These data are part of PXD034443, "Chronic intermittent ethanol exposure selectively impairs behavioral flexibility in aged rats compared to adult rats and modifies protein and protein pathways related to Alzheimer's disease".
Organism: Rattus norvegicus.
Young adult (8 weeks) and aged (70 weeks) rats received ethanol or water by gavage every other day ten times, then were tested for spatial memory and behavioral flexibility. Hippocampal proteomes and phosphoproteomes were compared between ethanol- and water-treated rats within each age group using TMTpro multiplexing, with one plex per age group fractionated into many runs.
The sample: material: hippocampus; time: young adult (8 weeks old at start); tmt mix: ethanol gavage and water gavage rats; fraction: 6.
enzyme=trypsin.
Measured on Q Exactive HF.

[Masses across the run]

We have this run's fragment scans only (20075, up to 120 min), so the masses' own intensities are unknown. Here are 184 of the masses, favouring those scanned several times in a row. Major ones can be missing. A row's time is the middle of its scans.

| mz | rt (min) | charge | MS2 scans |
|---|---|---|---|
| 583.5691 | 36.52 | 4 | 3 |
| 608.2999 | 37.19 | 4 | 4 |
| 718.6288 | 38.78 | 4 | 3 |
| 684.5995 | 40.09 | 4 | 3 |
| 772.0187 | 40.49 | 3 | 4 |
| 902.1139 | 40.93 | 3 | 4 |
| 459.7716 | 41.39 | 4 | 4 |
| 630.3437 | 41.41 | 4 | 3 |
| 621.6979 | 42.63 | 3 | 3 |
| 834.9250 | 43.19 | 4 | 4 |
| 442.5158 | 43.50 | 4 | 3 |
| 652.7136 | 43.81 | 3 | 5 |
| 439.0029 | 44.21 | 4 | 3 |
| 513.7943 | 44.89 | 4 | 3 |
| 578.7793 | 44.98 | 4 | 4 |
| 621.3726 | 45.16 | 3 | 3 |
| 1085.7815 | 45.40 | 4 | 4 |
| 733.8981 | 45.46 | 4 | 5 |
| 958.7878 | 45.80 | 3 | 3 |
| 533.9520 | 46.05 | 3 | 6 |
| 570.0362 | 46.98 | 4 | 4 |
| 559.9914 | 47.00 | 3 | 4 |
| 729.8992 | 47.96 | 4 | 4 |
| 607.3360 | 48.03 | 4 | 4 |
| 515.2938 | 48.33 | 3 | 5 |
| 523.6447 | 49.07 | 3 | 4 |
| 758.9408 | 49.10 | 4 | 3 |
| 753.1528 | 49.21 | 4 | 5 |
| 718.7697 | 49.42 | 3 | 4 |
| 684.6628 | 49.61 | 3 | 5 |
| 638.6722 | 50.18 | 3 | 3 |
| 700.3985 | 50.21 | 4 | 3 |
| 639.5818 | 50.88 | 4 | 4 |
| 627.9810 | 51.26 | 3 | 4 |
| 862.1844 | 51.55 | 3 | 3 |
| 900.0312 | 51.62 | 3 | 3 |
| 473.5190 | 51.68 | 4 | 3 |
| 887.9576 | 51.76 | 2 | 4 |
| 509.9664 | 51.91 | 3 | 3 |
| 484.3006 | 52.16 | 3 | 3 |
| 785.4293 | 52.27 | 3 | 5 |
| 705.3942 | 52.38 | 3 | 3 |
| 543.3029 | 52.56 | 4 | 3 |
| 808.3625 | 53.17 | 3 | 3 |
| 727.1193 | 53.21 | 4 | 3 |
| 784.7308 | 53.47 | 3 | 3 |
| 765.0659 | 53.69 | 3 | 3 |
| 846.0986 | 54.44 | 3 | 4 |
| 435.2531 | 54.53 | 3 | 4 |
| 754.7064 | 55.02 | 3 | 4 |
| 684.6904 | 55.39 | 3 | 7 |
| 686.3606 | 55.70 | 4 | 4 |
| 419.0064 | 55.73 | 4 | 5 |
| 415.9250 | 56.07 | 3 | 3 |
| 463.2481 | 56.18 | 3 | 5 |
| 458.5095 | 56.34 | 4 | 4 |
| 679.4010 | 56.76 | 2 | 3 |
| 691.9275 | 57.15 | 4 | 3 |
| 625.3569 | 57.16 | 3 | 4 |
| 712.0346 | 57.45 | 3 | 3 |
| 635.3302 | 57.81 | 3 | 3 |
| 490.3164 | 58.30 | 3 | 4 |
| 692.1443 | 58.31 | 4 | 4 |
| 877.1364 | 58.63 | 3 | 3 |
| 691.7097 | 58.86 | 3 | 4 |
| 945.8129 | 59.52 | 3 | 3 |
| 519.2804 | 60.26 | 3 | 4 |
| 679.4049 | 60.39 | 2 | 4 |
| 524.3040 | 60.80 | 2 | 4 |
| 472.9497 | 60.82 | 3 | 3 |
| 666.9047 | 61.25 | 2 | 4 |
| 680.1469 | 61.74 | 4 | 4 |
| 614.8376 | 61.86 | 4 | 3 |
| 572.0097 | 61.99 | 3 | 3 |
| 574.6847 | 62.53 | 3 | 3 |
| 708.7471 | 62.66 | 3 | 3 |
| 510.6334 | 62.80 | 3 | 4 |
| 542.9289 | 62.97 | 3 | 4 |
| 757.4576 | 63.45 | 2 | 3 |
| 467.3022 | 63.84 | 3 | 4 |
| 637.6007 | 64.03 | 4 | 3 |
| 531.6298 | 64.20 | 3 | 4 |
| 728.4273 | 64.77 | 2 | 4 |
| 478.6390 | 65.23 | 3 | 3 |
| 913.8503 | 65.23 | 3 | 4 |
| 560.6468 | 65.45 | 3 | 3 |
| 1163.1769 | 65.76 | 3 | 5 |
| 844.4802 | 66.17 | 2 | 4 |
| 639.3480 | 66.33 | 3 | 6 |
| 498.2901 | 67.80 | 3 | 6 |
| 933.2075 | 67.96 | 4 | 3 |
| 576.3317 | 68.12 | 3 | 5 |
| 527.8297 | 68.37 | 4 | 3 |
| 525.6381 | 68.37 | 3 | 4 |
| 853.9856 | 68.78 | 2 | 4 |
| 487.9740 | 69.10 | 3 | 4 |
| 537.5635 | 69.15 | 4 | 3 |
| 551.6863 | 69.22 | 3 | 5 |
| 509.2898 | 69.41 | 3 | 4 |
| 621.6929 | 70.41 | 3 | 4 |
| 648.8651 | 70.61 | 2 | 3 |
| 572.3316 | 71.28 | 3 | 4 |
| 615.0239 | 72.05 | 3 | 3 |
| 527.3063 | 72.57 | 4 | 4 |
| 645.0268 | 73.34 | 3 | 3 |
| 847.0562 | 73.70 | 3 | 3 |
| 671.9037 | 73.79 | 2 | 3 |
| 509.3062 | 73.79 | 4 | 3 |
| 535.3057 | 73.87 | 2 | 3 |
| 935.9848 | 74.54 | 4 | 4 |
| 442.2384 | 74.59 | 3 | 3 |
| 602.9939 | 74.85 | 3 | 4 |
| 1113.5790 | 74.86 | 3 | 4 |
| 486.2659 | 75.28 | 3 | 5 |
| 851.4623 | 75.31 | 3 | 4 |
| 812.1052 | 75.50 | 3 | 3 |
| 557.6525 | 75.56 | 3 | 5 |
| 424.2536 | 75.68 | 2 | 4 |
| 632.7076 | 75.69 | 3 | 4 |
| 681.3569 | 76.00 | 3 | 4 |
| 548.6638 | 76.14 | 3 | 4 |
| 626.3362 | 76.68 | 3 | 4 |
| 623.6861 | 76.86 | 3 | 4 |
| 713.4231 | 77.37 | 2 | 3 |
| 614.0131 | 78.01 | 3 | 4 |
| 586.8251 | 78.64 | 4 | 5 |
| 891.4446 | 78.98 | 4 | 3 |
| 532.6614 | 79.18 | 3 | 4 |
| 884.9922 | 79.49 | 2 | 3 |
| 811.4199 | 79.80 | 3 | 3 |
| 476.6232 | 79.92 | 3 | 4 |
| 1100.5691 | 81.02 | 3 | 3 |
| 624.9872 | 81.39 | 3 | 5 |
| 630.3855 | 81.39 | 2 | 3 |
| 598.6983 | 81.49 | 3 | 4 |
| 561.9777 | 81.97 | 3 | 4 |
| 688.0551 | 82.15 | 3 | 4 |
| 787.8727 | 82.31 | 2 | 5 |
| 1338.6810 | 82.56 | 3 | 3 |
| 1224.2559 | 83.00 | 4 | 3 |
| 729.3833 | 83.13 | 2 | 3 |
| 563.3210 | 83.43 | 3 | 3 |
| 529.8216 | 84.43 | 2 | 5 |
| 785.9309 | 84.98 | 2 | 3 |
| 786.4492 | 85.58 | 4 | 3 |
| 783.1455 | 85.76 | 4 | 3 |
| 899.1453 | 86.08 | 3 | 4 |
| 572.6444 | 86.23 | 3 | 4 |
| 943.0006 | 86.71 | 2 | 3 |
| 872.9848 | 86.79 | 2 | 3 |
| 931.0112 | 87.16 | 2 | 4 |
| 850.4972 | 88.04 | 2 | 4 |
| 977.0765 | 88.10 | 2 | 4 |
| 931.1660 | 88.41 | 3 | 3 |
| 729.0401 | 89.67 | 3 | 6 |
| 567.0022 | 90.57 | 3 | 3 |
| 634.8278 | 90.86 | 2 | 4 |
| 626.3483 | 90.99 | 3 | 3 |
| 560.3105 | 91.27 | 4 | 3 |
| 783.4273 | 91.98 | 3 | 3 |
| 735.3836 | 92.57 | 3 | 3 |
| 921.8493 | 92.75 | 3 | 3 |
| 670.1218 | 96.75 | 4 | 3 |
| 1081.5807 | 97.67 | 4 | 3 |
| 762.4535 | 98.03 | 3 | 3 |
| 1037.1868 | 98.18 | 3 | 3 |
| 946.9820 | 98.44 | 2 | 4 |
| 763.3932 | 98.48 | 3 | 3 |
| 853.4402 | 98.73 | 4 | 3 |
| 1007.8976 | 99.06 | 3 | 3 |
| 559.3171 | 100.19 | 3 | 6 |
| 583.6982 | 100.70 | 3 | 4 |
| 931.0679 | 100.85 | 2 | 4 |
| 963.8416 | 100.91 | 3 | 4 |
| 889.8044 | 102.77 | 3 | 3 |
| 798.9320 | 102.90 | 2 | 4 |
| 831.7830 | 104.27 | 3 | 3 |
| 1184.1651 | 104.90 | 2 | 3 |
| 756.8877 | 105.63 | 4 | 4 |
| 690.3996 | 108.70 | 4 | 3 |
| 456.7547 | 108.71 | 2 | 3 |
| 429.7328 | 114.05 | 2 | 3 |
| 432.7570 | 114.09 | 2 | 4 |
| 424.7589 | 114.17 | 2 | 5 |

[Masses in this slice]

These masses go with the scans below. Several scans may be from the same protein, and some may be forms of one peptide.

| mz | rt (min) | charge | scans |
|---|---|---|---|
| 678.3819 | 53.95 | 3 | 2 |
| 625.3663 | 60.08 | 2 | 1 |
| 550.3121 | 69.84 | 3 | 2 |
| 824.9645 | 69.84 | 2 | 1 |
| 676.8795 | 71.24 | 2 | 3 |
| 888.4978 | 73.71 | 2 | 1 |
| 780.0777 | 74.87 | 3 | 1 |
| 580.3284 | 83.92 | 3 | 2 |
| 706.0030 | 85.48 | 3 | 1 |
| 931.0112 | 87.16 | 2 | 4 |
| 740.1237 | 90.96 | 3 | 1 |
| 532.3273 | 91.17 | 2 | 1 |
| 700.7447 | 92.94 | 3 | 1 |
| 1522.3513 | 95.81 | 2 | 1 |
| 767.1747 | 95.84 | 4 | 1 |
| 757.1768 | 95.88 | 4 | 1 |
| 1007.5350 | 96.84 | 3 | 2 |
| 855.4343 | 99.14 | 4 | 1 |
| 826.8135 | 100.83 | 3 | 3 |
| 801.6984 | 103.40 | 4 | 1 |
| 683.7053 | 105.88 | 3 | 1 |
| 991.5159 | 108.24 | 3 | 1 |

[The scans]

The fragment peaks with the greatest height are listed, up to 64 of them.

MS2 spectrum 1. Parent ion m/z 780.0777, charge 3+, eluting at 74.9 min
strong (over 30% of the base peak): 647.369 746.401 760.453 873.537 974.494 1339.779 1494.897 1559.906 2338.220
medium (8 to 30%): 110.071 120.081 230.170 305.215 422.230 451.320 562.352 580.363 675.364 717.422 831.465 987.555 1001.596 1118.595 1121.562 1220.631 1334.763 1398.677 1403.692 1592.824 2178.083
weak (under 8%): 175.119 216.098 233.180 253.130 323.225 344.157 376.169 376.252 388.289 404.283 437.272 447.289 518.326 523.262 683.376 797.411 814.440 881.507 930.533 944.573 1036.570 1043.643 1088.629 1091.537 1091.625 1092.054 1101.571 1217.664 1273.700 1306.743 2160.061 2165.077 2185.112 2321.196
Assigned peaks:
y1 +K[TMTpro] 451.320
y2 +E 580.363
y3 +H 717.422
y4 +N 831.465
y5 +V 930.533
y6 +G 987.555
y7 +M 1118.595
y8 +V 1217.664
y11 +PMF 1592.824
b4 675.364
b5 +A 746.401
b7 +PM 974.494
b8 +F 1121.562
b9 +V 1220.631
y2-H2O 562.352
y4-NH3 814.440
y7-NH3 1101.571
a4 647.369
p 2338.220
internal PMF 376.169
imm H 110.071
imm F 120.081
tag ion 305.215
Proposed peptides:
- [TMTpro]-PSADAPMFVMGVNHEK[TMTpro], 0.99
From: Glyceraldehyde-3-phosphate dehydrogenase (Gapdh, P04797)

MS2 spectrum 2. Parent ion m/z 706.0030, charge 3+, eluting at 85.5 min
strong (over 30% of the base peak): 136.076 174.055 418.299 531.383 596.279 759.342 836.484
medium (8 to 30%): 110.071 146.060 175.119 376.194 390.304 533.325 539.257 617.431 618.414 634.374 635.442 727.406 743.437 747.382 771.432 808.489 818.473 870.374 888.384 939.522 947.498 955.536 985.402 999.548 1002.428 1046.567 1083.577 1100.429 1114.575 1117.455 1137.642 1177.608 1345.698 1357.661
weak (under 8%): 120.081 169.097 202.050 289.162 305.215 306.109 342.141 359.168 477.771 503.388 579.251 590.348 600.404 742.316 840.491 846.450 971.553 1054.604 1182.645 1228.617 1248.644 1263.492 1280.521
Assigned peaks:
y1 +R 175.119
y2 +N 289.162
y3 +S 376.194
y4 +Y 539.257
y5 +G 596.279
y6 +Y 759.342
y7 +E 888.384
y8 +N 1002.428
y9 +D 1117.455
y10 +Y 1280.521
b1 +[TMTpro]-L 418.299
b2 +I 531.383
b3 +S 618.414
b4 +W[Dioxidation] 836.484
b5 +Y 999.548
b6 +D 1114.575
b7 +N 1228.617
b8 +E 1357.661
y3-NH3 359.168
y5-NH3 579.251
y6-NH3 742.316
y7-H2O 870.374
y8-NH3 985.402
y9-NH3 1100.429
y10-NH3 1263.492
b3-H2O 600.404
b4-H2O 818.473
a1 390.304
a2 503.388
a4 808.489
a5 971.553
internal SW[Dioxidation] 306.109
imm Y 136.076
tag ion 305.215
Proposed peptides:
- [TMTpro]-LISW[Dioxidation]YDNEYGYSNR, 0.90
From: Glyceraldehyde-3-phosphate dehydrogenase (Gapdh, P04797)

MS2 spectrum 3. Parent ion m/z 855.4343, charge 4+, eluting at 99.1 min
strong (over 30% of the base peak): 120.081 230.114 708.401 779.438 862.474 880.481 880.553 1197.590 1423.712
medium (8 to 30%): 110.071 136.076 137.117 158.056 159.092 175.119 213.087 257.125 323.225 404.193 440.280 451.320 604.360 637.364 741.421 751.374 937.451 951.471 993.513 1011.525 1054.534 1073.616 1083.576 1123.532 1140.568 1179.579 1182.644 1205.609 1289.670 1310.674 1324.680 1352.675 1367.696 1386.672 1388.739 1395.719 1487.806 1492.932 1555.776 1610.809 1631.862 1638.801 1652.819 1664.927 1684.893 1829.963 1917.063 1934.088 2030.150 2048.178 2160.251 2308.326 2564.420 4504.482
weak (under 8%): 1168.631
Assigned peaks:
y2 +PN 230.114
y15 1555.776
y16 +P 1652.819
b3 +[TMTpro]-FGQ 637.364
b4 +A 708.401
b5 +A 779.438
b6 +T 880.481
b7 +M 1011.525
b8 +E 1140.568
b9 +G 1197.590
b10 +I 1310.674
b11 +G 1367.696
y2-NH3 213.087
b6-H2O 862.474
b7-H2O 993.513
b8-NH3 1123.532
b9-H2O 1179.579
internal GQA 257.125
imm F 120.081
Proposed peptides:
- [TMTpro]-FGQAATMEGIGAIGGTPPAFNRPAPGAEFAPN, 0.90
From: Non-POU domain-containing octamer-binding protein (Nono, Q5FVM4)

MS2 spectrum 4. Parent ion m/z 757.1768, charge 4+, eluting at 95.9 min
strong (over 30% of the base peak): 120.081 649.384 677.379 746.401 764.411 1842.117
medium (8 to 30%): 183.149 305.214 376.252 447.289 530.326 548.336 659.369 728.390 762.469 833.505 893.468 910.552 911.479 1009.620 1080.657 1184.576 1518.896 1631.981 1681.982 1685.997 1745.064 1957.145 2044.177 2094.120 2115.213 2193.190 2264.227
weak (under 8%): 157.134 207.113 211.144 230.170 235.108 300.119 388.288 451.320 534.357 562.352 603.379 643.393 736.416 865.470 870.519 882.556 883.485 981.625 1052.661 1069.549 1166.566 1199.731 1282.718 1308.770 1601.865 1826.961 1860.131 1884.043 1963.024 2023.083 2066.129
Assigned peaks:
y1 +K[TMTpro] 451.320
y2 +T[Dehydrated] 534.357
y3 +D 649.384
y4 +L 762.469
y5 +A 833.505
y9 1199.731
y11 +YR 1518.896
y12 +L 1631.981
y13 +I 1745.064
y14 +P 1842.117
y15 +D 1957.145
y16 +S 2044.177
y17 +A 2115.213
b1 +[TMTpro]-A 376.252
b2 +A 447.289
b3 +T 548.336
b4 +E 677.379
b5 +S 764.411
b6 +F 911.479
b8 +AS 1069.549
b9 +D 1184.576
b14 1826.961
b16 +PV 2023.083
b17 +A 2094.120
b18 +V 2193.190
b19 +A 2264.227
b3-H2O 530.326
b4-H2O 659.369
b5-H2O 746.401
b6-H2O 893.468
b9-H2O 1166.566
a5 736.416
a6 883.485
a17 2066.129
internal PI-CO 183.149
internal SF-CO 207.113
internal PI 211.144
internal SF 235.108
internal SDP 300.119
internal PILYR 643.393
imm F 120.081
tag ion 305.214
Proposed peptides:
- [TMTpro]-AATESFASDPILYRPVAVALDT[Dehydrated]K[TMTpro], 0.75
- [TMTpro]-AATESFASDPILYRPVAVALD[Dehydrated]TK[TMTpro], 0.15
Positional isomers that this scan does not fully resolve.
From: Pyruvate kinase PKM (Pkm, P11980)

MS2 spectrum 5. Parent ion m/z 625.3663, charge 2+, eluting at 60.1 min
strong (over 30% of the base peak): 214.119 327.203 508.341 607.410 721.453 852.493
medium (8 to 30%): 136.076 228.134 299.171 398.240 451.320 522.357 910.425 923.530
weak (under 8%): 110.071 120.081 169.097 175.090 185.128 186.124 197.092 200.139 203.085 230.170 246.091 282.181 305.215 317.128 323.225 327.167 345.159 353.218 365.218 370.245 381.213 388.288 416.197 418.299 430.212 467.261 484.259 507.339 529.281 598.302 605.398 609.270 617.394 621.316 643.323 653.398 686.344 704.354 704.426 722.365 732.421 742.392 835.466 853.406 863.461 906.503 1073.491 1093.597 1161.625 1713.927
Assigned peaks:
y1 +K[TMTpro] 451.320
y2 +G 508.341
y3 +V 607.410
y4 +N 721.453
y5 +M 852.493
y6 +A 923.530
b2 +VN 214.119
b3 +L 327.203
b4 +A 398.240
b5 +M 529.281
b6 +N 643.323
b7 +V 742.392
y4-NH3 704.426
y5-NH3 835.466
y6-NH3 906.503
b2-NH3 197.092
b4-NH3 381.213
a2 186.124
a4 370.245
internal AM-CO 175.090
internal LA 185.128
internal NL-CO 200.139
internal AM 203.085
internal NL 228.134
internal MN 246.091
internal NLA 299.171
internal AMN 317.128
internal MNV 345.159
internal AMNV 416.197
internal NLAM 430.212
tag ion 305.215
Proposed peptides:
- VNLAMNVGK[TMTpro], 0.99
From: Pyruvate kinase PKM (Pkm, P11980)

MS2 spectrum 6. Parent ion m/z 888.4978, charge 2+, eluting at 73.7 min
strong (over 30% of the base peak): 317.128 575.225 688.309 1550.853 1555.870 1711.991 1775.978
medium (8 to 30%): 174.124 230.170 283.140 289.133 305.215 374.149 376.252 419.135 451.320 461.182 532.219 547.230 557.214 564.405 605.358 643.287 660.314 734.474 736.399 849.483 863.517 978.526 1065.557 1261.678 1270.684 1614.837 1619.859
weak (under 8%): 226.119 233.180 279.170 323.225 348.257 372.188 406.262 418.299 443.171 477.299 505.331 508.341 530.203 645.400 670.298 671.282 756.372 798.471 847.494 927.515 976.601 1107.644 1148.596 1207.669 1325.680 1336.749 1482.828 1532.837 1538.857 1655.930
Assigned peaks:
y1 +K[TMTpro] 451.320
y2 +I 564.405
y4 +SM[Oxidation] 798.471
y5 +E 927.515
b1 +[TMTpro]-A 376.252
b2 +T 477.299
b3 +Q 605.358
b4 +M 736.399
b5 +L 849.483
b6 +E 978.526
b7 +S 1065.557
b9 +M[Oxidation]I 1325.680
y4-CH4SO 734.474
y5-CH4SO 863.517
y6-CH4SO 976.601
y7-CH4SO 1107.644
y9-CH4SO 1336.749
b8-CH4SO 1148.596
b9-CH4SO 1261.678
a1 348.257
tag ion 305.215
Proposed peptides:
- [TMTpro]-ATQMLESM[Oxidation]IK[TMTpro], 0.99
From: Pyruvate kinase PKM (Pkm, P11980)

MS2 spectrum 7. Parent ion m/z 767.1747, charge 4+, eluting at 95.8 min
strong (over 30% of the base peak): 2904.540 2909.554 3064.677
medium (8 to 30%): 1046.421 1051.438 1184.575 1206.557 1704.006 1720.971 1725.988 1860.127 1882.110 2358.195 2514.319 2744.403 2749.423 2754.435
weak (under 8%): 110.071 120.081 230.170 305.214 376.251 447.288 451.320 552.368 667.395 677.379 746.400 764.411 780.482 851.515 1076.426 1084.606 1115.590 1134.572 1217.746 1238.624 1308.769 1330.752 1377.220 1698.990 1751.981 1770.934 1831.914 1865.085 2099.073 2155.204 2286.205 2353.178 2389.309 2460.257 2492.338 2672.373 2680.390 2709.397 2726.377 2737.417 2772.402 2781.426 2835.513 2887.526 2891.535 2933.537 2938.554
Assigned peaks:
y1 +K[TMTpro] 451.320
y2 +T 552.368
y3 +D 667.395
y4 +L 780.482
y5 +A 851.515
y9 1217.746
y14 1860.127
y17 +ASD[Cation:Na] 2155.204
y19 +SF 2389.309
b1 +[TMTpro]-A 376.251
b2 +A 447.288
b4 +TE 677.379
b5 +S 764.411
b9 1206.557
b19 2286.205
b21 +LD 2514.319
b5-H2O 746.400
b14-NH3 1831.914
b17-NH3 2099.073
imm F 120.081
tag ion 305.214
Proposed peptides:
- [TMTpro]-AATESFASDPILYRPVAVALDTK[TMTpro] plus a sodium ion in place of a proton (+21.982 Da), site not determined, 0.90
From: Pyruvate kinase PKM (Pkm, P11980)

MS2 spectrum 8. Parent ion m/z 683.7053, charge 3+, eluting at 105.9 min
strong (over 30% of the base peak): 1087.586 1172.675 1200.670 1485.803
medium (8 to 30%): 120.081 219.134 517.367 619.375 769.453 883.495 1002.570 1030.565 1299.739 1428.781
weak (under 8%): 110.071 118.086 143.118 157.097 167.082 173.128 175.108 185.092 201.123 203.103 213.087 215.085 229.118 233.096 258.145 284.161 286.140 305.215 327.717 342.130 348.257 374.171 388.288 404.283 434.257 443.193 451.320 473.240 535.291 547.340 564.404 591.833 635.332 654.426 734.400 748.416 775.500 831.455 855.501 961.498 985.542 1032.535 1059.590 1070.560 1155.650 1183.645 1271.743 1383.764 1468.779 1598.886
Assigned peaks:
y1 +V 118.086
y2 +T 219.134
b1 +[TMTpro]-V 404.283
b2 +I 517.367
b3 +H 654.426
b3(2+) 327.717
b4 +D 769.453
b5 +N 883.495
b6 +F 1030.565
b7 +G 1087.586
b8 +I 1200.670
b9 +V 1299.739
b10 +E 1428.781
b11 +G 1485.803
b12 +L 1598.886
y2-H2O 201.123
b7-NH3 1070.560
b7-H2O(2+) 535.291
b8-NH3 1183.645
b8-H2O(2+) 591.833
b11-NH3 1468.779
b11-H2O(2+) 734.400
a5 855.501
a6 1002.570
a7 1059.590
a8 1172.675
a9 1271.743
internal TT-CO 175.108
internal TT-H2O 185.092
internal TT 203.103
internal MT-H2O 215.085
internal VE 229.118
internal MT 233.096
internal VEG 286.140
imm H 110.071
imm F 120.081
tag ion 305.215
Proposed peptides:
- [TMTpro]-VIHDNFGIVEGLMTTV, 0.99
From: Glyceraldehyde-3-phosphate dehydrogenase (Gapdh, P04797)

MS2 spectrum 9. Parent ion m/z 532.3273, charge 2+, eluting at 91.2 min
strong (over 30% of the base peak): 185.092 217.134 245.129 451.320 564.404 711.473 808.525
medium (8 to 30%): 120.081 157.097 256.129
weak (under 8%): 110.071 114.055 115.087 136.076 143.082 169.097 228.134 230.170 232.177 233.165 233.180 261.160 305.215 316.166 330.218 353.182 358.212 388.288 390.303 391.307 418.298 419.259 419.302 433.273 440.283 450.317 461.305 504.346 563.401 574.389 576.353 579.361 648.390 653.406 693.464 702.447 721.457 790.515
Assigned peaks:
y1 +K[TMTpro] 451.320
y2 +L 564.404
y3 +F 711.473
y4 +P 808.525
y5(2+) +A 440.283
b1 +[Acetyl]-A 114.055
b2 +A 185.092
b3 +A 256.129
b4 +P 353.182
y3-H2O 693.464
y4-H2O 790.515
a2 157.097
a3 228.134
internal AA-CO 115.087
internal AA 143.082
internal AP 169.097
internal PF-CO 217.134
internal FL-CO 233.165
internal PF 245.129
internal FL 261.160
internal APF 316.166
internal PFL 358.212
imm F 120.081
tag ion 305.215
Proposed peptides:
- [Acetyl]-AAAPFLK[TMTpro], 0.99
From: Alpha-mannosidase 2C1 (Man2c1, P21139)

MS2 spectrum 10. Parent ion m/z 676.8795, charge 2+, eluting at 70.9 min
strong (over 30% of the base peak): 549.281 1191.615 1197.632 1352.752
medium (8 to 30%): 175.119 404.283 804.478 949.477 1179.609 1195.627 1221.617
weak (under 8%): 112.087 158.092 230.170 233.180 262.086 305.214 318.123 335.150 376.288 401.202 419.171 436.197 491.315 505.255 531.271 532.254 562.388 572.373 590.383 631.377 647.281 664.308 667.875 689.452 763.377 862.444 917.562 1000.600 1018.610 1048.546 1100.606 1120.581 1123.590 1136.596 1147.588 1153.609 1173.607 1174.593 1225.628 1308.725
Assigned peaks:
y1 +R 175.119
y2 +C[Carbamidomethyl] 335.150
y3 +T 436.197
y4 +L 549.281
y5 +D 664.308
y6 +V 763.377
y7 +V 862.444
y8 +S 949.477
b1 +[TMTpro]-V 404.283
b2 +S 491.315
b3 +V 590.383
b4 +V 689.452
b5 +D 804.478
b6 +L 917.562
b7 +T 1018.610
y1-NH3 158.092
y2-NH3 318.123
y3-NH3 419.171
y4-H2O 531.271
y4-NH3 532.254
y5-NH3 647.281
b3-H2O 572.373
b7-H2O 1000.600
a1 376.288
a3 562.388
p-H2O(2+) 667.875
p 1352.752
internal SVVD 401.202
imm R-NH3 112.087
tag ion 305.214
Proposed peptides:
- [TMTpro]-VSVVDLTC[Carbamidomethyl]R, 0.99
From: Glyceraldehyde-3-phosphate dehydrogenase (Gapdh, P04797) (or a close relative)

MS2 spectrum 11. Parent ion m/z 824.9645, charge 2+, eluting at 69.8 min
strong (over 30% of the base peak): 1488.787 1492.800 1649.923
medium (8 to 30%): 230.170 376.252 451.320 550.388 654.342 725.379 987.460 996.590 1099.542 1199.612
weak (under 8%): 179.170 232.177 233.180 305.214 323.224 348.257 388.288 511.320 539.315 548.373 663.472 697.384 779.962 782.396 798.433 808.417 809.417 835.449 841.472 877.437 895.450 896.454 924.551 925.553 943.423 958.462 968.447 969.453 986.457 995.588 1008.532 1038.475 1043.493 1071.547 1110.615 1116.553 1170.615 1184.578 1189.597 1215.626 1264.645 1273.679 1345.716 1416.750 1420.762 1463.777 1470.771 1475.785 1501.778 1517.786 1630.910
Assigned peaks:
y1 +K[TMTpro] 451.320
y2 +V 550.388
y3 +L 663.472
y5 +TC[Carbamidomethyl] 924.551
y6 +A 995.588
y7 +D 1110.615
y8 +Y 1273.679
b1 +[TMTpro]-A 376.252
b2 +Y 539.315
b3 +D 654.342
b4 +A 725.379
b6 +TC[Carbamidomethyl] 986.457
b7 +L 1099.542
b5-H2O 808.417
b6-H2O 968.447
a1 348.257
a2 511.320
a4 697.384
a6 958.462
a7 1071.547
tag ion 305.214
Proposed peptides:
- [TMTpro]-AYDATC[Carbamidomethyl]LVK[TMTpro], 0.99
From: S-formylglutathione hydrolase (Esd, B0BNE5)

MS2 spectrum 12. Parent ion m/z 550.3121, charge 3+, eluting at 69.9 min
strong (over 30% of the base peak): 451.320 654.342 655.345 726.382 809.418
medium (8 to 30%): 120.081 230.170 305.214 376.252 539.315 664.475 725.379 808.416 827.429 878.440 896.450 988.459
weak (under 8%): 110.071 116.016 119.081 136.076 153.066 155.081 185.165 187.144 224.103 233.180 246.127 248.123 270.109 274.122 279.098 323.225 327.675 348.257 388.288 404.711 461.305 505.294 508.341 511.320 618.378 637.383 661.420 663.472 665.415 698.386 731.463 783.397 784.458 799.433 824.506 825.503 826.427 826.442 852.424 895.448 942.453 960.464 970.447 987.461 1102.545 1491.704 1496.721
Same neutral mass as scan 11, in a different charge state and at about the same time. Recurring here: that scan's b1, b2, b3, b4, y1 and y3.
Assigned peaks:
y1 +K[TMTpro] 451.320
y3 +LV 663.472
b1 +[TMTpro]-A 376.252
b2 +Y 539.315
b3 +D 654.342
b4 +A 725.379
b5 +T 826.427
b5-H2O 808.416
a1 348.257
a2 511.320
imm Y 136.076
tag ion 305.214
Proposed peptides:
- [TMTpro]-AYDATC[Carbamidomethyl]LVK[TMTpro], 0.99
From: S-formylglutathione hydrolase (Esd, B0BNE5)

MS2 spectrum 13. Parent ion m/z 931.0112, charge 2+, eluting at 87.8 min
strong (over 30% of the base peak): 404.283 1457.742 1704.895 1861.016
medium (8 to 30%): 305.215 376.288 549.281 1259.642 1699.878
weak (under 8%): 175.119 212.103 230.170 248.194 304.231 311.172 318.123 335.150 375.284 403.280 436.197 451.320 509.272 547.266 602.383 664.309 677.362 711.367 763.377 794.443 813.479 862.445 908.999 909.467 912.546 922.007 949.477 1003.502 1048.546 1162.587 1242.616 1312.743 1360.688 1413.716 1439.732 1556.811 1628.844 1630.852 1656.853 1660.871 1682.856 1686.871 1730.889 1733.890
Relative to scan 10, the neutral mass is about 508.26 Da heavier. The peaks in common include scan 10's y1, y2, y3, y4, y5, y6, y7 and y8. Shifted by that mass: scan 10's b5 to 1312.743 (b10 here).
Assigned peaks:
y1 +R 175.119
y2 +C[Carbamidomethyl] 335.150
y3 +T 436.197
y4 +L 549.281
y5 +D 664.309
y6 +V 763.377
y7 +V 862.445
y8 +S 949.477
y9 +V 1048.546
y10 +N 1162.587
y11 +P 1259.642
y12 +T 1360.688
y13 +P 1457.742
b1 +[TMTpro]-V 404.283
b3 +PT 602.383
b5 +PN 813.479
b6 +V 912.546
b10 1312.743
y2-NH3 318.123
y11-NH3 1242.616
y13-H2O 1439.732
a1 376.288
p-H2O(2+) 922.007
p 1861.016
internal PN 212.103
internal PNV 311.172
internal PTPNV 509.272
tag ion 305.215
Proposed peptides:
- [TMTpro]-VPTPNVSVVDLTC[Carbamidomethyl]R, 0.99
From: Glyceraldehyde-3-phosphate dehydrogenase (Gapdh, P04797) (or a close relative)

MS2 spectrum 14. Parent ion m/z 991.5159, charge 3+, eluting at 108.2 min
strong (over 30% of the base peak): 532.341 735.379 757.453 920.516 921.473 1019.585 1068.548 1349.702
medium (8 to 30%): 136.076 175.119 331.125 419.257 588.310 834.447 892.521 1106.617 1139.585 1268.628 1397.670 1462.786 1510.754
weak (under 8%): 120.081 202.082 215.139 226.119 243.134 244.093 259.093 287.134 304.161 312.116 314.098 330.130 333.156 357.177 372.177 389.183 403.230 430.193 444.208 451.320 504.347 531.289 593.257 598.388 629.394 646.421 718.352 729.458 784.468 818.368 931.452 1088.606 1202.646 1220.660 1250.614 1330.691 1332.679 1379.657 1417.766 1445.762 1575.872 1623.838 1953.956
Assigned peaks:
y1 +R 175.119
y2 +E 304.161
y3 +V 403.230
y4 +Q 531.289
y5 +G 588.310
y6 +F 735.379
y7 +V 834.447
y8 +S 921.473
y9 +F 1068.548
y10 +A 1139.585
y11 +E 1268.628
y12 +E 1397.670
y13 +L 1510.754
y14 +L 1623.838
y17 +SNE 1953.956
b1 +[TMTpro]-N 419.257
b2 +L 532.341
b3 +P 629.394
b4 +Q 757.453
b5 +Y 920.516
b6 +V 1019.585
b7 +S 1106.617
b8 +N 1220.660
b9 +E 1349.702
b10 +L 1462.786
b11 +L 1575.872
y2-NH3 287.134
y6-NH3 718.352
y11-H2O 1250.614
y12-H2O 1379.657
b7-H2O 1088.606
b8-H2O 1202.646
b9-NH3 1332.679
b10-NH3 1445.762
a2 504.347
a4 729.458
a5 892.521
internal SN 202.082
internal EL-CO 215.139
internal PQ 226.119
internal EL 243.134
internal NE 244.093
internal EE 259.093
internal EEA 330.130
internal SNE 331.125
internal FGQ 333.156
internal NEL 357.177
internal LEE 372.177
internal PQY 389.183
internal VSNE 430.193
internal SNEL 444.208
imm F 120.081
imm Y 136.076
Proposed peptides:
- [TMTpro]-NLPQYVSNELLEEAFSVFGQVER, 0.99
From: Non-POU domain-containing octamer-binding protein (Nono, Q5FVM4)

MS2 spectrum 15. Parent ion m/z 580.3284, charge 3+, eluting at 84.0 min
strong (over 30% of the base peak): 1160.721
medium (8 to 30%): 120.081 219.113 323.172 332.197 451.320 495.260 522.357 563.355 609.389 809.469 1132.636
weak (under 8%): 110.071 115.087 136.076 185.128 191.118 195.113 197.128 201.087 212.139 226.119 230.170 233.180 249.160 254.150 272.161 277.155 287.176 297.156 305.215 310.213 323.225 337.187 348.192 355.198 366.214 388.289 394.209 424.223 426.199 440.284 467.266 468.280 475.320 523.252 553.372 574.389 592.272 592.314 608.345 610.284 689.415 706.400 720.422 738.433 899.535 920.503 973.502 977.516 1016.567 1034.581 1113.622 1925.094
Assigned peaks:
y1 +K[TMTpro] 451.320
y2 +A 522.357
y3 +S 609.389
y4 +E 738.433
y5 +A 809.469
y7 +PQ 1034.581
b2 +FA 219.113
b3 +I 332.197
b4 +Y 495.260
b5 +L 608.345
y4-H2O 720.422
y6-NH3 920.503
y7-H2O 1016.567
y8-H2O 1113.622
a2 191.118
a4 467.266
internal PQA 297.156
internal PPQ 323.172
internal AIY 348.192
internal PPQA 394.209
internal PQAE 426.199
internal PPQAE 523.252
internal PPQAES 610.284
imm F 120.081
imm Y 136.076
tag ion 305.215
Proposed peptides:
- FAIYLPPQAESAK[TMTpro], 0.99
From: S-formylglutathione hydrolase (Esd, B0BNE5)

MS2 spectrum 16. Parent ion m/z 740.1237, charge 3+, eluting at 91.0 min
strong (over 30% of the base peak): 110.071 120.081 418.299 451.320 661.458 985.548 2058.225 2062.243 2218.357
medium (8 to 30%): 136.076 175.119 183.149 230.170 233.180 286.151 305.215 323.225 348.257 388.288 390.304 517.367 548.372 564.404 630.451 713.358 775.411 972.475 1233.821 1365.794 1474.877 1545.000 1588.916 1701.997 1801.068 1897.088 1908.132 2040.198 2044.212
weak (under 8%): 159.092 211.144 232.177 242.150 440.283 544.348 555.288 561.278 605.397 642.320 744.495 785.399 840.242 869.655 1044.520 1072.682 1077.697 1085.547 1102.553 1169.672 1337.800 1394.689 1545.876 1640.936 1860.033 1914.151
Assigned peaks:
y1 +R 175.119
y2 +E[Dehydrated] 286.151
y4 +FQ 561.278
y6 +TI 775.411
y8 +PI 985.548
y10 +GK[TMTpro] 1474.877
y11 +N 1588.916
y12 +I 1701.997
y13 +V 1801.068
b1 +[TMTpro]-L 418.299
b2 +V 517.367
b3 +I 630.451
b4 +N 744.495
b6 +GK[TMTpro] 1233.821
b9 +PIT 1545.000
a1 390.304
p 2218.357
imm F 120.081
tag ion 305.215
Proposed peptides:
- [TMTpro]-LVINGK[TMTpro]PITIFQE[Dehydrated]R, 0.90
From: Glyceraldehyde-3-phosphate dehydrogenase (Gapdh, P04797)

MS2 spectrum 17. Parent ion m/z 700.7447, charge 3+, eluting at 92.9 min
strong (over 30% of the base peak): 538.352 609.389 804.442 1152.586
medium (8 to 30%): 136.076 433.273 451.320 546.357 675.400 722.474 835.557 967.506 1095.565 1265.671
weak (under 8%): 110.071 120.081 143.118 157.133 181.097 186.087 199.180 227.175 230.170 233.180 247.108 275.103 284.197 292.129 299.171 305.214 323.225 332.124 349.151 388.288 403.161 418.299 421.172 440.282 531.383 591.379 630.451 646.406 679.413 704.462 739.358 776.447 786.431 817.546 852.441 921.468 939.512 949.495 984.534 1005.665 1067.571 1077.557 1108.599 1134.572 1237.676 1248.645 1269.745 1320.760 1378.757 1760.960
Assigned peaks:
y1 +K[TMTpro] 451.320
y2 +S 538.352
y3 +A 609.389
y4 +L 722.474
y5 +L 835.557
y7 +GI 1005.665
b1 +[TMTpro]-Q 433.273
b2 +L 546.357
b3 +E 675.400
b4 +E 804.442
b5 +Y 967.506
b6 +Q 1095.565
b7 +G 1152.586
b8 +I 1265.671
b9 +L 1378.757
y3-H2O 591.379
y4-H2O 704.462
y5-H2O 817.546
b4-H2O 786.431
b5-H2O 949.495
b6-H2O 1077.557
b7-H2O 1134.572
b8-NH3 1248.645
a4 776.447
a5 939.512
a6 1067.571
a8 1237.676
internal QG 186.087
internal IL-CO 199.180
internal IL 227.175
internal GIL 284.197
internal YQ 292.129
internal QGI 299.171
internal YQG 349.151
internal EYQ-H2O 403.161
internal EYQ 421.172
imm Y 136.076
tag ion 305.214
Proposed peptides:
- [TMTpro]-QLEEYQGILLASK[TMTpro], 0.99
From: protein-serine/threonine phosphatase (Ssh2, A0ABK0L091)

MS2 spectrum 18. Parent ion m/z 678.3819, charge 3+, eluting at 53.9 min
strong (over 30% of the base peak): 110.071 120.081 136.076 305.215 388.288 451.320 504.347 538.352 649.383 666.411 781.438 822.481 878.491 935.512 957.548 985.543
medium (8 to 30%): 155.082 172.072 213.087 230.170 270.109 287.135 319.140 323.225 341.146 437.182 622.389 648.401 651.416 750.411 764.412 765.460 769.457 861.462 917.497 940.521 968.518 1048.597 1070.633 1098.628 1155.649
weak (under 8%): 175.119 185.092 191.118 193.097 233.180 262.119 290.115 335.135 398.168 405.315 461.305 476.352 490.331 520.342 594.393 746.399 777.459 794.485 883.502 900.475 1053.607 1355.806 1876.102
Assigned peaks:
y1 +K[TMTpro] 451.320
y2 +S 538.352
y3 +Q 666.411
y4 +D 781.438
y5 +P 878.491
y6 +G 935.512
y7 +L 1048.597
b2 +K[TMTpro]A 504.347
b3 +F 651.416
b4 +N 765.460
b5 +G 822.481
b6 +Y 985.543
b7 +L 1098.628
b8 +G 1155.649
y2-H2O 520.342
y3-H2O 648.401
y3-NH3 649.383
y4-NH3 764.412
y5-NH3 861.462
y6-H2O 917.497
b6-NH3 968.518
a1 405.315
a2 476.352
a5 794.485
a6 957.548
a7 1070.633
internal GP 155.082
internal NG 172.072
internal PD-CO 185.092
internal PD 213.087
internal FN 262.119
internal GPD 270.109
internal FNG 319.140
internal NGY 335.135
internal PDQ 341.146
internal GPDQ 398.168
imm F 120.081
imm Y 136.076
tag ion 305.215
Proposed peptides:
- K[TMTpro]AFNGYLGPDQSK[TMTpro], 0.55
- [TMTpro]-KAFNGYLGPDQSK[TMTpro], 0.45
Positional isomers that this scan does not fully resolve.
From: S-formylglutathione hydrolase (Esd, B0BNE5)

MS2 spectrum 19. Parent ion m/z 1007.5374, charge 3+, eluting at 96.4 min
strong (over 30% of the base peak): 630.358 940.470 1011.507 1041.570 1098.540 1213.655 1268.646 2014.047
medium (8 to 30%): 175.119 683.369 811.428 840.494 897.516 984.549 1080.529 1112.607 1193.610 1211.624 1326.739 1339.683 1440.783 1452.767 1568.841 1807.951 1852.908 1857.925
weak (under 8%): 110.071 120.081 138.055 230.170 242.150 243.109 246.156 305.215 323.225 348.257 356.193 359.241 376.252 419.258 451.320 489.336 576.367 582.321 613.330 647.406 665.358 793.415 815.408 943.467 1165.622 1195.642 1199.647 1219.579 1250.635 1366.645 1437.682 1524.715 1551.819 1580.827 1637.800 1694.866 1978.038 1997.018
Assigned peaks:
y1 +R 175.119
y2 +A 246.156
y6 630.358
y8 +PI 840.494
y9 +G 897.516
y10 +S 984.549
y11 +G 1041.570
y12 +A 1112.607
y13 +T 1213.655
y14 +L 1326.739
y15 +N 1440.783
y16 +Q 1568.841
b1 +[TMTpro]-N 419.258
b2 +Y 582.321
b3 +T 683.369
b4 +Q 811.428
b5 +E 940.470
b6 +A 1011.507
b7 +S 1098.540
b8 +L 1211.624
b9 +G 1268.646
b10 +A 1339.683
b11 +L 1452.767
b12 +Q 1580.827
b13 +N 1694.866
b14 +L 1807.951
y6-NH3 613.330
y13-H2O 1195.642
y16-NH3 1551.819
b3-H2O 665.358
b4-H2O 793.415
b7-H2O 1080.529
b8-H2O 1193.610
b9-H2O 1250.635
internal LQ 242.150
internal QN 243.109
internal LQN 356.193
tag ion 305.215
Proposed peptides:
- [TMTpro]-NYTQEASLGALQNLTAGSGPIPTSVAR, 0.99
From: Plakophilin-2 (Pkp2, F1M7L9)

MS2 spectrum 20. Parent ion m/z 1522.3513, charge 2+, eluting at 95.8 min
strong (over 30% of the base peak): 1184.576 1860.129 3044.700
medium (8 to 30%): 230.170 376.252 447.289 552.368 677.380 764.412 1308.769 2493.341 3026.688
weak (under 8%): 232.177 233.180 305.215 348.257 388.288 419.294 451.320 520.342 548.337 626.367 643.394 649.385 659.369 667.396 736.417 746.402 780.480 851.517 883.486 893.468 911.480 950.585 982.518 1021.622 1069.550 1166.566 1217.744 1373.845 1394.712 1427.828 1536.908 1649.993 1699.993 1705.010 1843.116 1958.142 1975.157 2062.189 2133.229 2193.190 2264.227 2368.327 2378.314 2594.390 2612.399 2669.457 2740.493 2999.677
Relative to scan 7, the neutral mass is about 21.98 Da lighter. The peaks in common include scan 7's b5, y1, y2, y3, y4, y5, y9 and y14. Shifted by that mass: scan 7's b9 to 1184.576, b19 to 2264.227, y17 to 2133.229.
Assigned peaks:
y1 +K[TMTpro] 451.320
y2 +T 552.368
y3 +D 667.396
y4 +L 780.480
y5 +A 851.517
y6 +V 950.585
y7 +A 1021.622
y9 +PV 1217.744
y10 +R 1373.845
y11 +Y 1536.908
y12 +L 1649.993
y14 +PI 1860.129
y15 +D 1975.157
y16 +S 2062.189
y17 +A 2133.229
b1 +[TMTpro]-A 376.252
b2 +A 447.289
b3 +T 548.337
b4 +E 677.380
b5 +S 764.412
b6 +F 911.480
b7 +A 982.518
b8 +S 1069.550
b9 +D 1184.576
b11 +PI 1394.712
b18 2193.190
b19 +A 2264.227
y3-H2O 649.385
y14-NH3 1843.116
y15-NH3 1958.142
b4-H2O 659.369
b5-H2O 746.402
b6-H2O 893.468
b9-H2O 1166.566
a1 348.257
a2 419.294
a3 520.342
a5 736.417
a6 883.486
internal PILYR 643.394
tag ion 305.215
Proposed peptides:
- [TMTpro]-AATESFASDPILYRPVAVALDTK[TMTpro], 0.99
From: Pyruvate kinase PKM (Pkm, P11980)

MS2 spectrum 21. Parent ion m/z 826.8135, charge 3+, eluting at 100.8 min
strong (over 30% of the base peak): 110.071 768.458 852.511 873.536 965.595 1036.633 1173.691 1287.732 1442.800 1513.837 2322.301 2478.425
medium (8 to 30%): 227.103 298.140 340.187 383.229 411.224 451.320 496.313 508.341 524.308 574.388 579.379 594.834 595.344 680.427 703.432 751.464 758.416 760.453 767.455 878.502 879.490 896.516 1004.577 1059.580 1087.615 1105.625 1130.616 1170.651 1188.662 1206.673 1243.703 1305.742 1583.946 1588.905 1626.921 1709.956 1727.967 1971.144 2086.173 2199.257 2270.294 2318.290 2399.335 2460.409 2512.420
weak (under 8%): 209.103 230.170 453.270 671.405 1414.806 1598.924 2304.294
Assigned peaks:
y1 +K[TMTpro] 451.320
y2 +Q 579.379
y3 +T 680.427
y4 +A 751.464
y5 +T 852.511
y6 +I 965.595
y7 +A 1036.633
y8 +H 1173.691
b3 +[TMTpro]-GIV 574.388
b4 +E 703.432
b5 +G 760.453
b6 +L 873.536
b7 +M 1004.577
b8 +T 1105.625
b9 +T 1206.673
b10 +V 1305.742
b11 +H 1442.800
b12 +A 1513.837
b13 +I 1626.921
b14 +T 1727.967
b8-H2O 1087.615
b9-H2O 1188.662
b10-H2O 1287.732
b14-H2O 1709.956
a11 1414.806
a13 1598.924
p 2478.425
internal HA 209.103
imm H 110.071
Proposed peptides:
- [TMTpro]-GIVEGLMTTVHAITATQK[TMTpro], 0.99
From: Glyceraldehyde-3-phosphate dehydrogenase (Gapdh, P04797)

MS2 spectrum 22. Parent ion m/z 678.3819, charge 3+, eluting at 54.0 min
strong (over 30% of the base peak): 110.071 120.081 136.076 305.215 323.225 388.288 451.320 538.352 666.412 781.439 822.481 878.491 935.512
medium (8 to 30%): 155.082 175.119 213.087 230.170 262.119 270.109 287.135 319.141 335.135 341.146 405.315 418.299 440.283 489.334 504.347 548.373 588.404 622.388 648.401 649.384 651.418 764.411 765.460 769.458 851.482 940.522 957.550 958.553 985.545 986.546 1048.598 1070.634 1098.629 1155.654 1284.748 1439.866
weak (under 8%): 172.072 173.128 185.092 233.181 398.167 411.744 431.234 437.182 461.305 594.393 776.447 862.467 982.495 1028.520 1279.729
Assigned peaks:
y1 +K[TMTpro] 451.320
y2 +S 538.352
y3 +Q 666.412
y4 +D 781.439
y5 +P 878.491
y6 +G 935.512
y7 +L 1048.598
b2 +K[TMTpro]A 504.347
b3 +F 651.418
b4 +N 765.460
b5 +G 822.481
b5(2+) 411.744
b6 +Y 985.545
b7 +L 1098.629
b8 +G 1155.654
y3-H2O 648.401
y3-NH3 649.384
y4-NH3 764.411
y5-NH3(2+) 431.234
a1 405.315
a6 957.550
a7 1070.634
internal GP 155.082
internal NG 172.072
internal PD-CO 185.092
internal PD 213.087
internal FN 262.119
internal GPD 270.109
internal FNG 319.141
internal NGY 335.135
internal PDQ 341.146
internal GPDQ 398.167
imm F 120.081
imm Y 136.076
tag ion 305.215
a6+i 958.553
Proposed peptides:
- K[TMTpro]AFNGYLGPDQSK[TMTpro], 0.95
From: S-formylglutathione hydrolase (Esd, B0BNE5)

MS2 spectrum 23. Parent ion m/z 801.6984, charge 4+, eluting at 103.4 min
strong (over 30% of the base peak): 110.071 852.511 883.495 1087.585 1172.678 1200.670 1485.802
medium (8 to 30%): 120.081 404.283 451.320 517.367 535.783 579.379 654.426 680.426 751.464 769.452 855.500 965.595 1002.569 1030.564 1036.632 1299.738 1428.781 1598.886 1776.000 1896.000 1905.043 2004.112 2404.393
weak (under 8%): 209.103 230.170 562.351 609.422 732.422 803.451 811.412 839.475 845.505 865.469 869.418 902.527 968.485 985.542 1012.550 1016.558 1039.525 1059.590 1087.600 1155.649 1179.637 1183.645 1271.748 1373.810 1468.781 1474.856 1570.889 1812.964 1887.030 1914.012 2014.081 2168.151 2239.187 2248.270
Relative to scan 21, the neutral mass is about 725.35 Da heavier. The peaks in common include scan 21's y1, y2, y3, y4, y5, y6 and y7. Moved by the same mass: that scan's b3 to 1299.738 (b9 here), b4 to 1428.781 (b10 here), b5 to 1485.802 (b11 here), b6 to 1598.886 (b12 here), b11 to 2168.151 (b17 here).
Assigned peaks:
y1 +K[TMTpro] 451.320
y2 +Q 579.379
y3 +T 680.426
y4 +A 751.464
y5 +T 852.511
y6 +I 965.595
y7 +A 1036.632
y10 +TVH 1373.810
y11 +T 1474.856
y12(2+) +M 803.451
y14 +GL 1776.000
y15 +E 1905.043
y16 +V 2004.112
b1 +[TMTpro]-V 404.283
b2 +I 517.367
b3 +H 654.426
b4 +D 769.452
b5 +N 883.495
b6 +F 1030.564
b7 +G 1087.585
b8 +I 1200.670
b9 +V 1299.738
b10 +E 1428.781
b11 +G 1485.802
b12 +L 1598.886
b13(2+) +M 865.469
b17 2168.151
b18 +A 2239.187
y2-NH3 562.351
y15-H2O 1887.030
b6-H2O 1012.550
b7-NH3(2+) 535.783
b8-NH3 1183.645
b11-NH3 1468.781
b14-H2O 1812.964
b15-H2O 1914.012
b16-NH3 2014.081
a5 855.500
a6 1002.569
a7 1059.590
a8 1172.678
a9 1271.748
a12 1570.889
internal HA 209.103
imm H 110.071
imm F 120.081
Proposed peptides:
- [TMTpro]-VIHDNFGIVEGLMTTVHAITATQK[TMTpro], 0.99
From: Glyceraldehyde-3-phosphate dehydrogenase (Gapdh, P04797)

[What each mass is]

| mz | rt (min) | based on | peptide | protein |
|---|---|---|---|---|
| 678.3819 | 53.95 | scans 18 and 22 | K[TMTpro]AFNGYLGPDQSK[TMTpro] | Esd |
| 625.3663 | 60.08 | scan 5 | VNLAMNVGK[TMTpro] | Pkm |
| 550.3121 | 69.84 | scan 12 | [TMTpro]-AYDATC[Carbamidomethyl]LVK[TMTpro] | Esd |
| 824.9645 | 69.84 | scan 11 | [TMTpro]-AYDATC[Carbamidomethyl]LVK[TMTpro] | Esd |
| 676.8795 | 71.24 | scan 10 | [TMTpro]-VSVVDLTC[Carbamidomethyl]R | Gapdh (or a close relative) |
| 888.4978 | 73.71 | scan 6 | [TMTpro]-ATQMLESM[Oxidation]IK[TMTpro] | Pkm |
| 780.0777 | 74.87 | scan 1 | [TMTpro]-PSADAPMFVMGVNHEK[TMTpro] | Gapdh |
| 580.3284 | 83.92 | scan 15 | FAIYLPPQAESAK[TMTpro] | Esd |
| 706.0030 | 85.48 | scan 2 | [TMTpro]-LISW[Dioxidation]YDNEYGYSNR | Gapdh |
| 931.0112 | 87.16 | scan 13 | [TMTpro]-VPTPNVSVVDLTC[Carbamidomethyl]R | Gapdh (or a close relative) |
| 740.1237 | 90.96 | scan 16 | [TMTpro]-LVINGK[TMTpro]PITIFQE[Dehydrated]R | Gapdh |
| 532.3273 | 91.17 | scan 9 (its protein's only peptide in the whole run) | [Acetyl]-AAAPFLK[TMTpro] | Man2c1 (rests on one peptide) |
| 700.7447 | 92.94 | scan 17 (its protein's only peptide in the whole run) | [TMTpro]-QLEEYQGILLASK[TMTpro] | Ssh2 (rests on one peptide) |
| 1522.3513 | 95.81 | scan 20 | [TMTpro]-AATESFASDPILYRPVAVALDTK[TMTpro] | Pkm |
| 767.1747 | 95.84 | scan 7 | [TMTpro]-AATESFASDPILYRPVAVALDTK[TMTpro] with a sodium ion in place of a proton (+21.982 Da); the site is not settled | Pkm |
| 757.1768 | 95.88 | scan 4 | [TMTpro]-AATESFASDPILYRPVAVALDT[Dehydrated]K[TMTpro] (site uncertain) | Pkm |
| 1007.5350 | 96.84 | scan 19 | [TMTpro]-NYTQEASLGALQNLTAGSGPIPTSVAR | Pkp2 |
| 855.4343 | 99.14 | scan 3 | [TMTpro]-FGQAATMEGIGAIGGTPPAFNRPAPGAEFAPN | Nono |
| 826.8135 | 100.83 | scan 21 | [TMTpro]-GIVEGLMTTVHAITATQK[TMTpro] | Gapdh |
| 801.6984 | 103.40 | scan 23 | [TMTpro]-VIHDNFGIVEGLMTTVHAITATQK[TMTpro] | Gapdh |
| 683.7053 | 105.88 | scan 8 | [TMTpro]-VIHDNFGIVEGLMTTV | Gapdh |
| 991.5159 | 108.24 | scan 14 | [TMTpro]-NLPQYVSNELLEEAFSVFGQVER | Nono |

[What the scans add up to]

- Scans 1, 2, 8, 10, 13, 16, 21 and 23: 8 peptides of Glyceraldehyde-3-phosphate dehydrogenase (Gapdh, P04797). These scans cover residues 65-78, 122-137, 161-184, 233-246 and 308-321 of its 333 residues. 2 of the peptides could also come from a close relative.
- Scans 3 and 14: 2 peptides of Non-POU domain-containing octamer-binding protein (Nono, Q5FVM4). These scans cover residues 159-181 and 440-471 of its 476 residues.
- Scans 4, 5, 6, 7 and 20: 3 peptides of Pyruvate kinase PKM (Pkm, P11980). These scans cover residues 93-115, 327-336 and 490-498 of its 531 residues.
- Scans 11, 12, 15, 18 and 22: 3 peptides of S-formylglutathione hydrolase (Esd, B0BNE5). These scans cover residues 32-44, 186-198 and 201-209 of its 282 residues.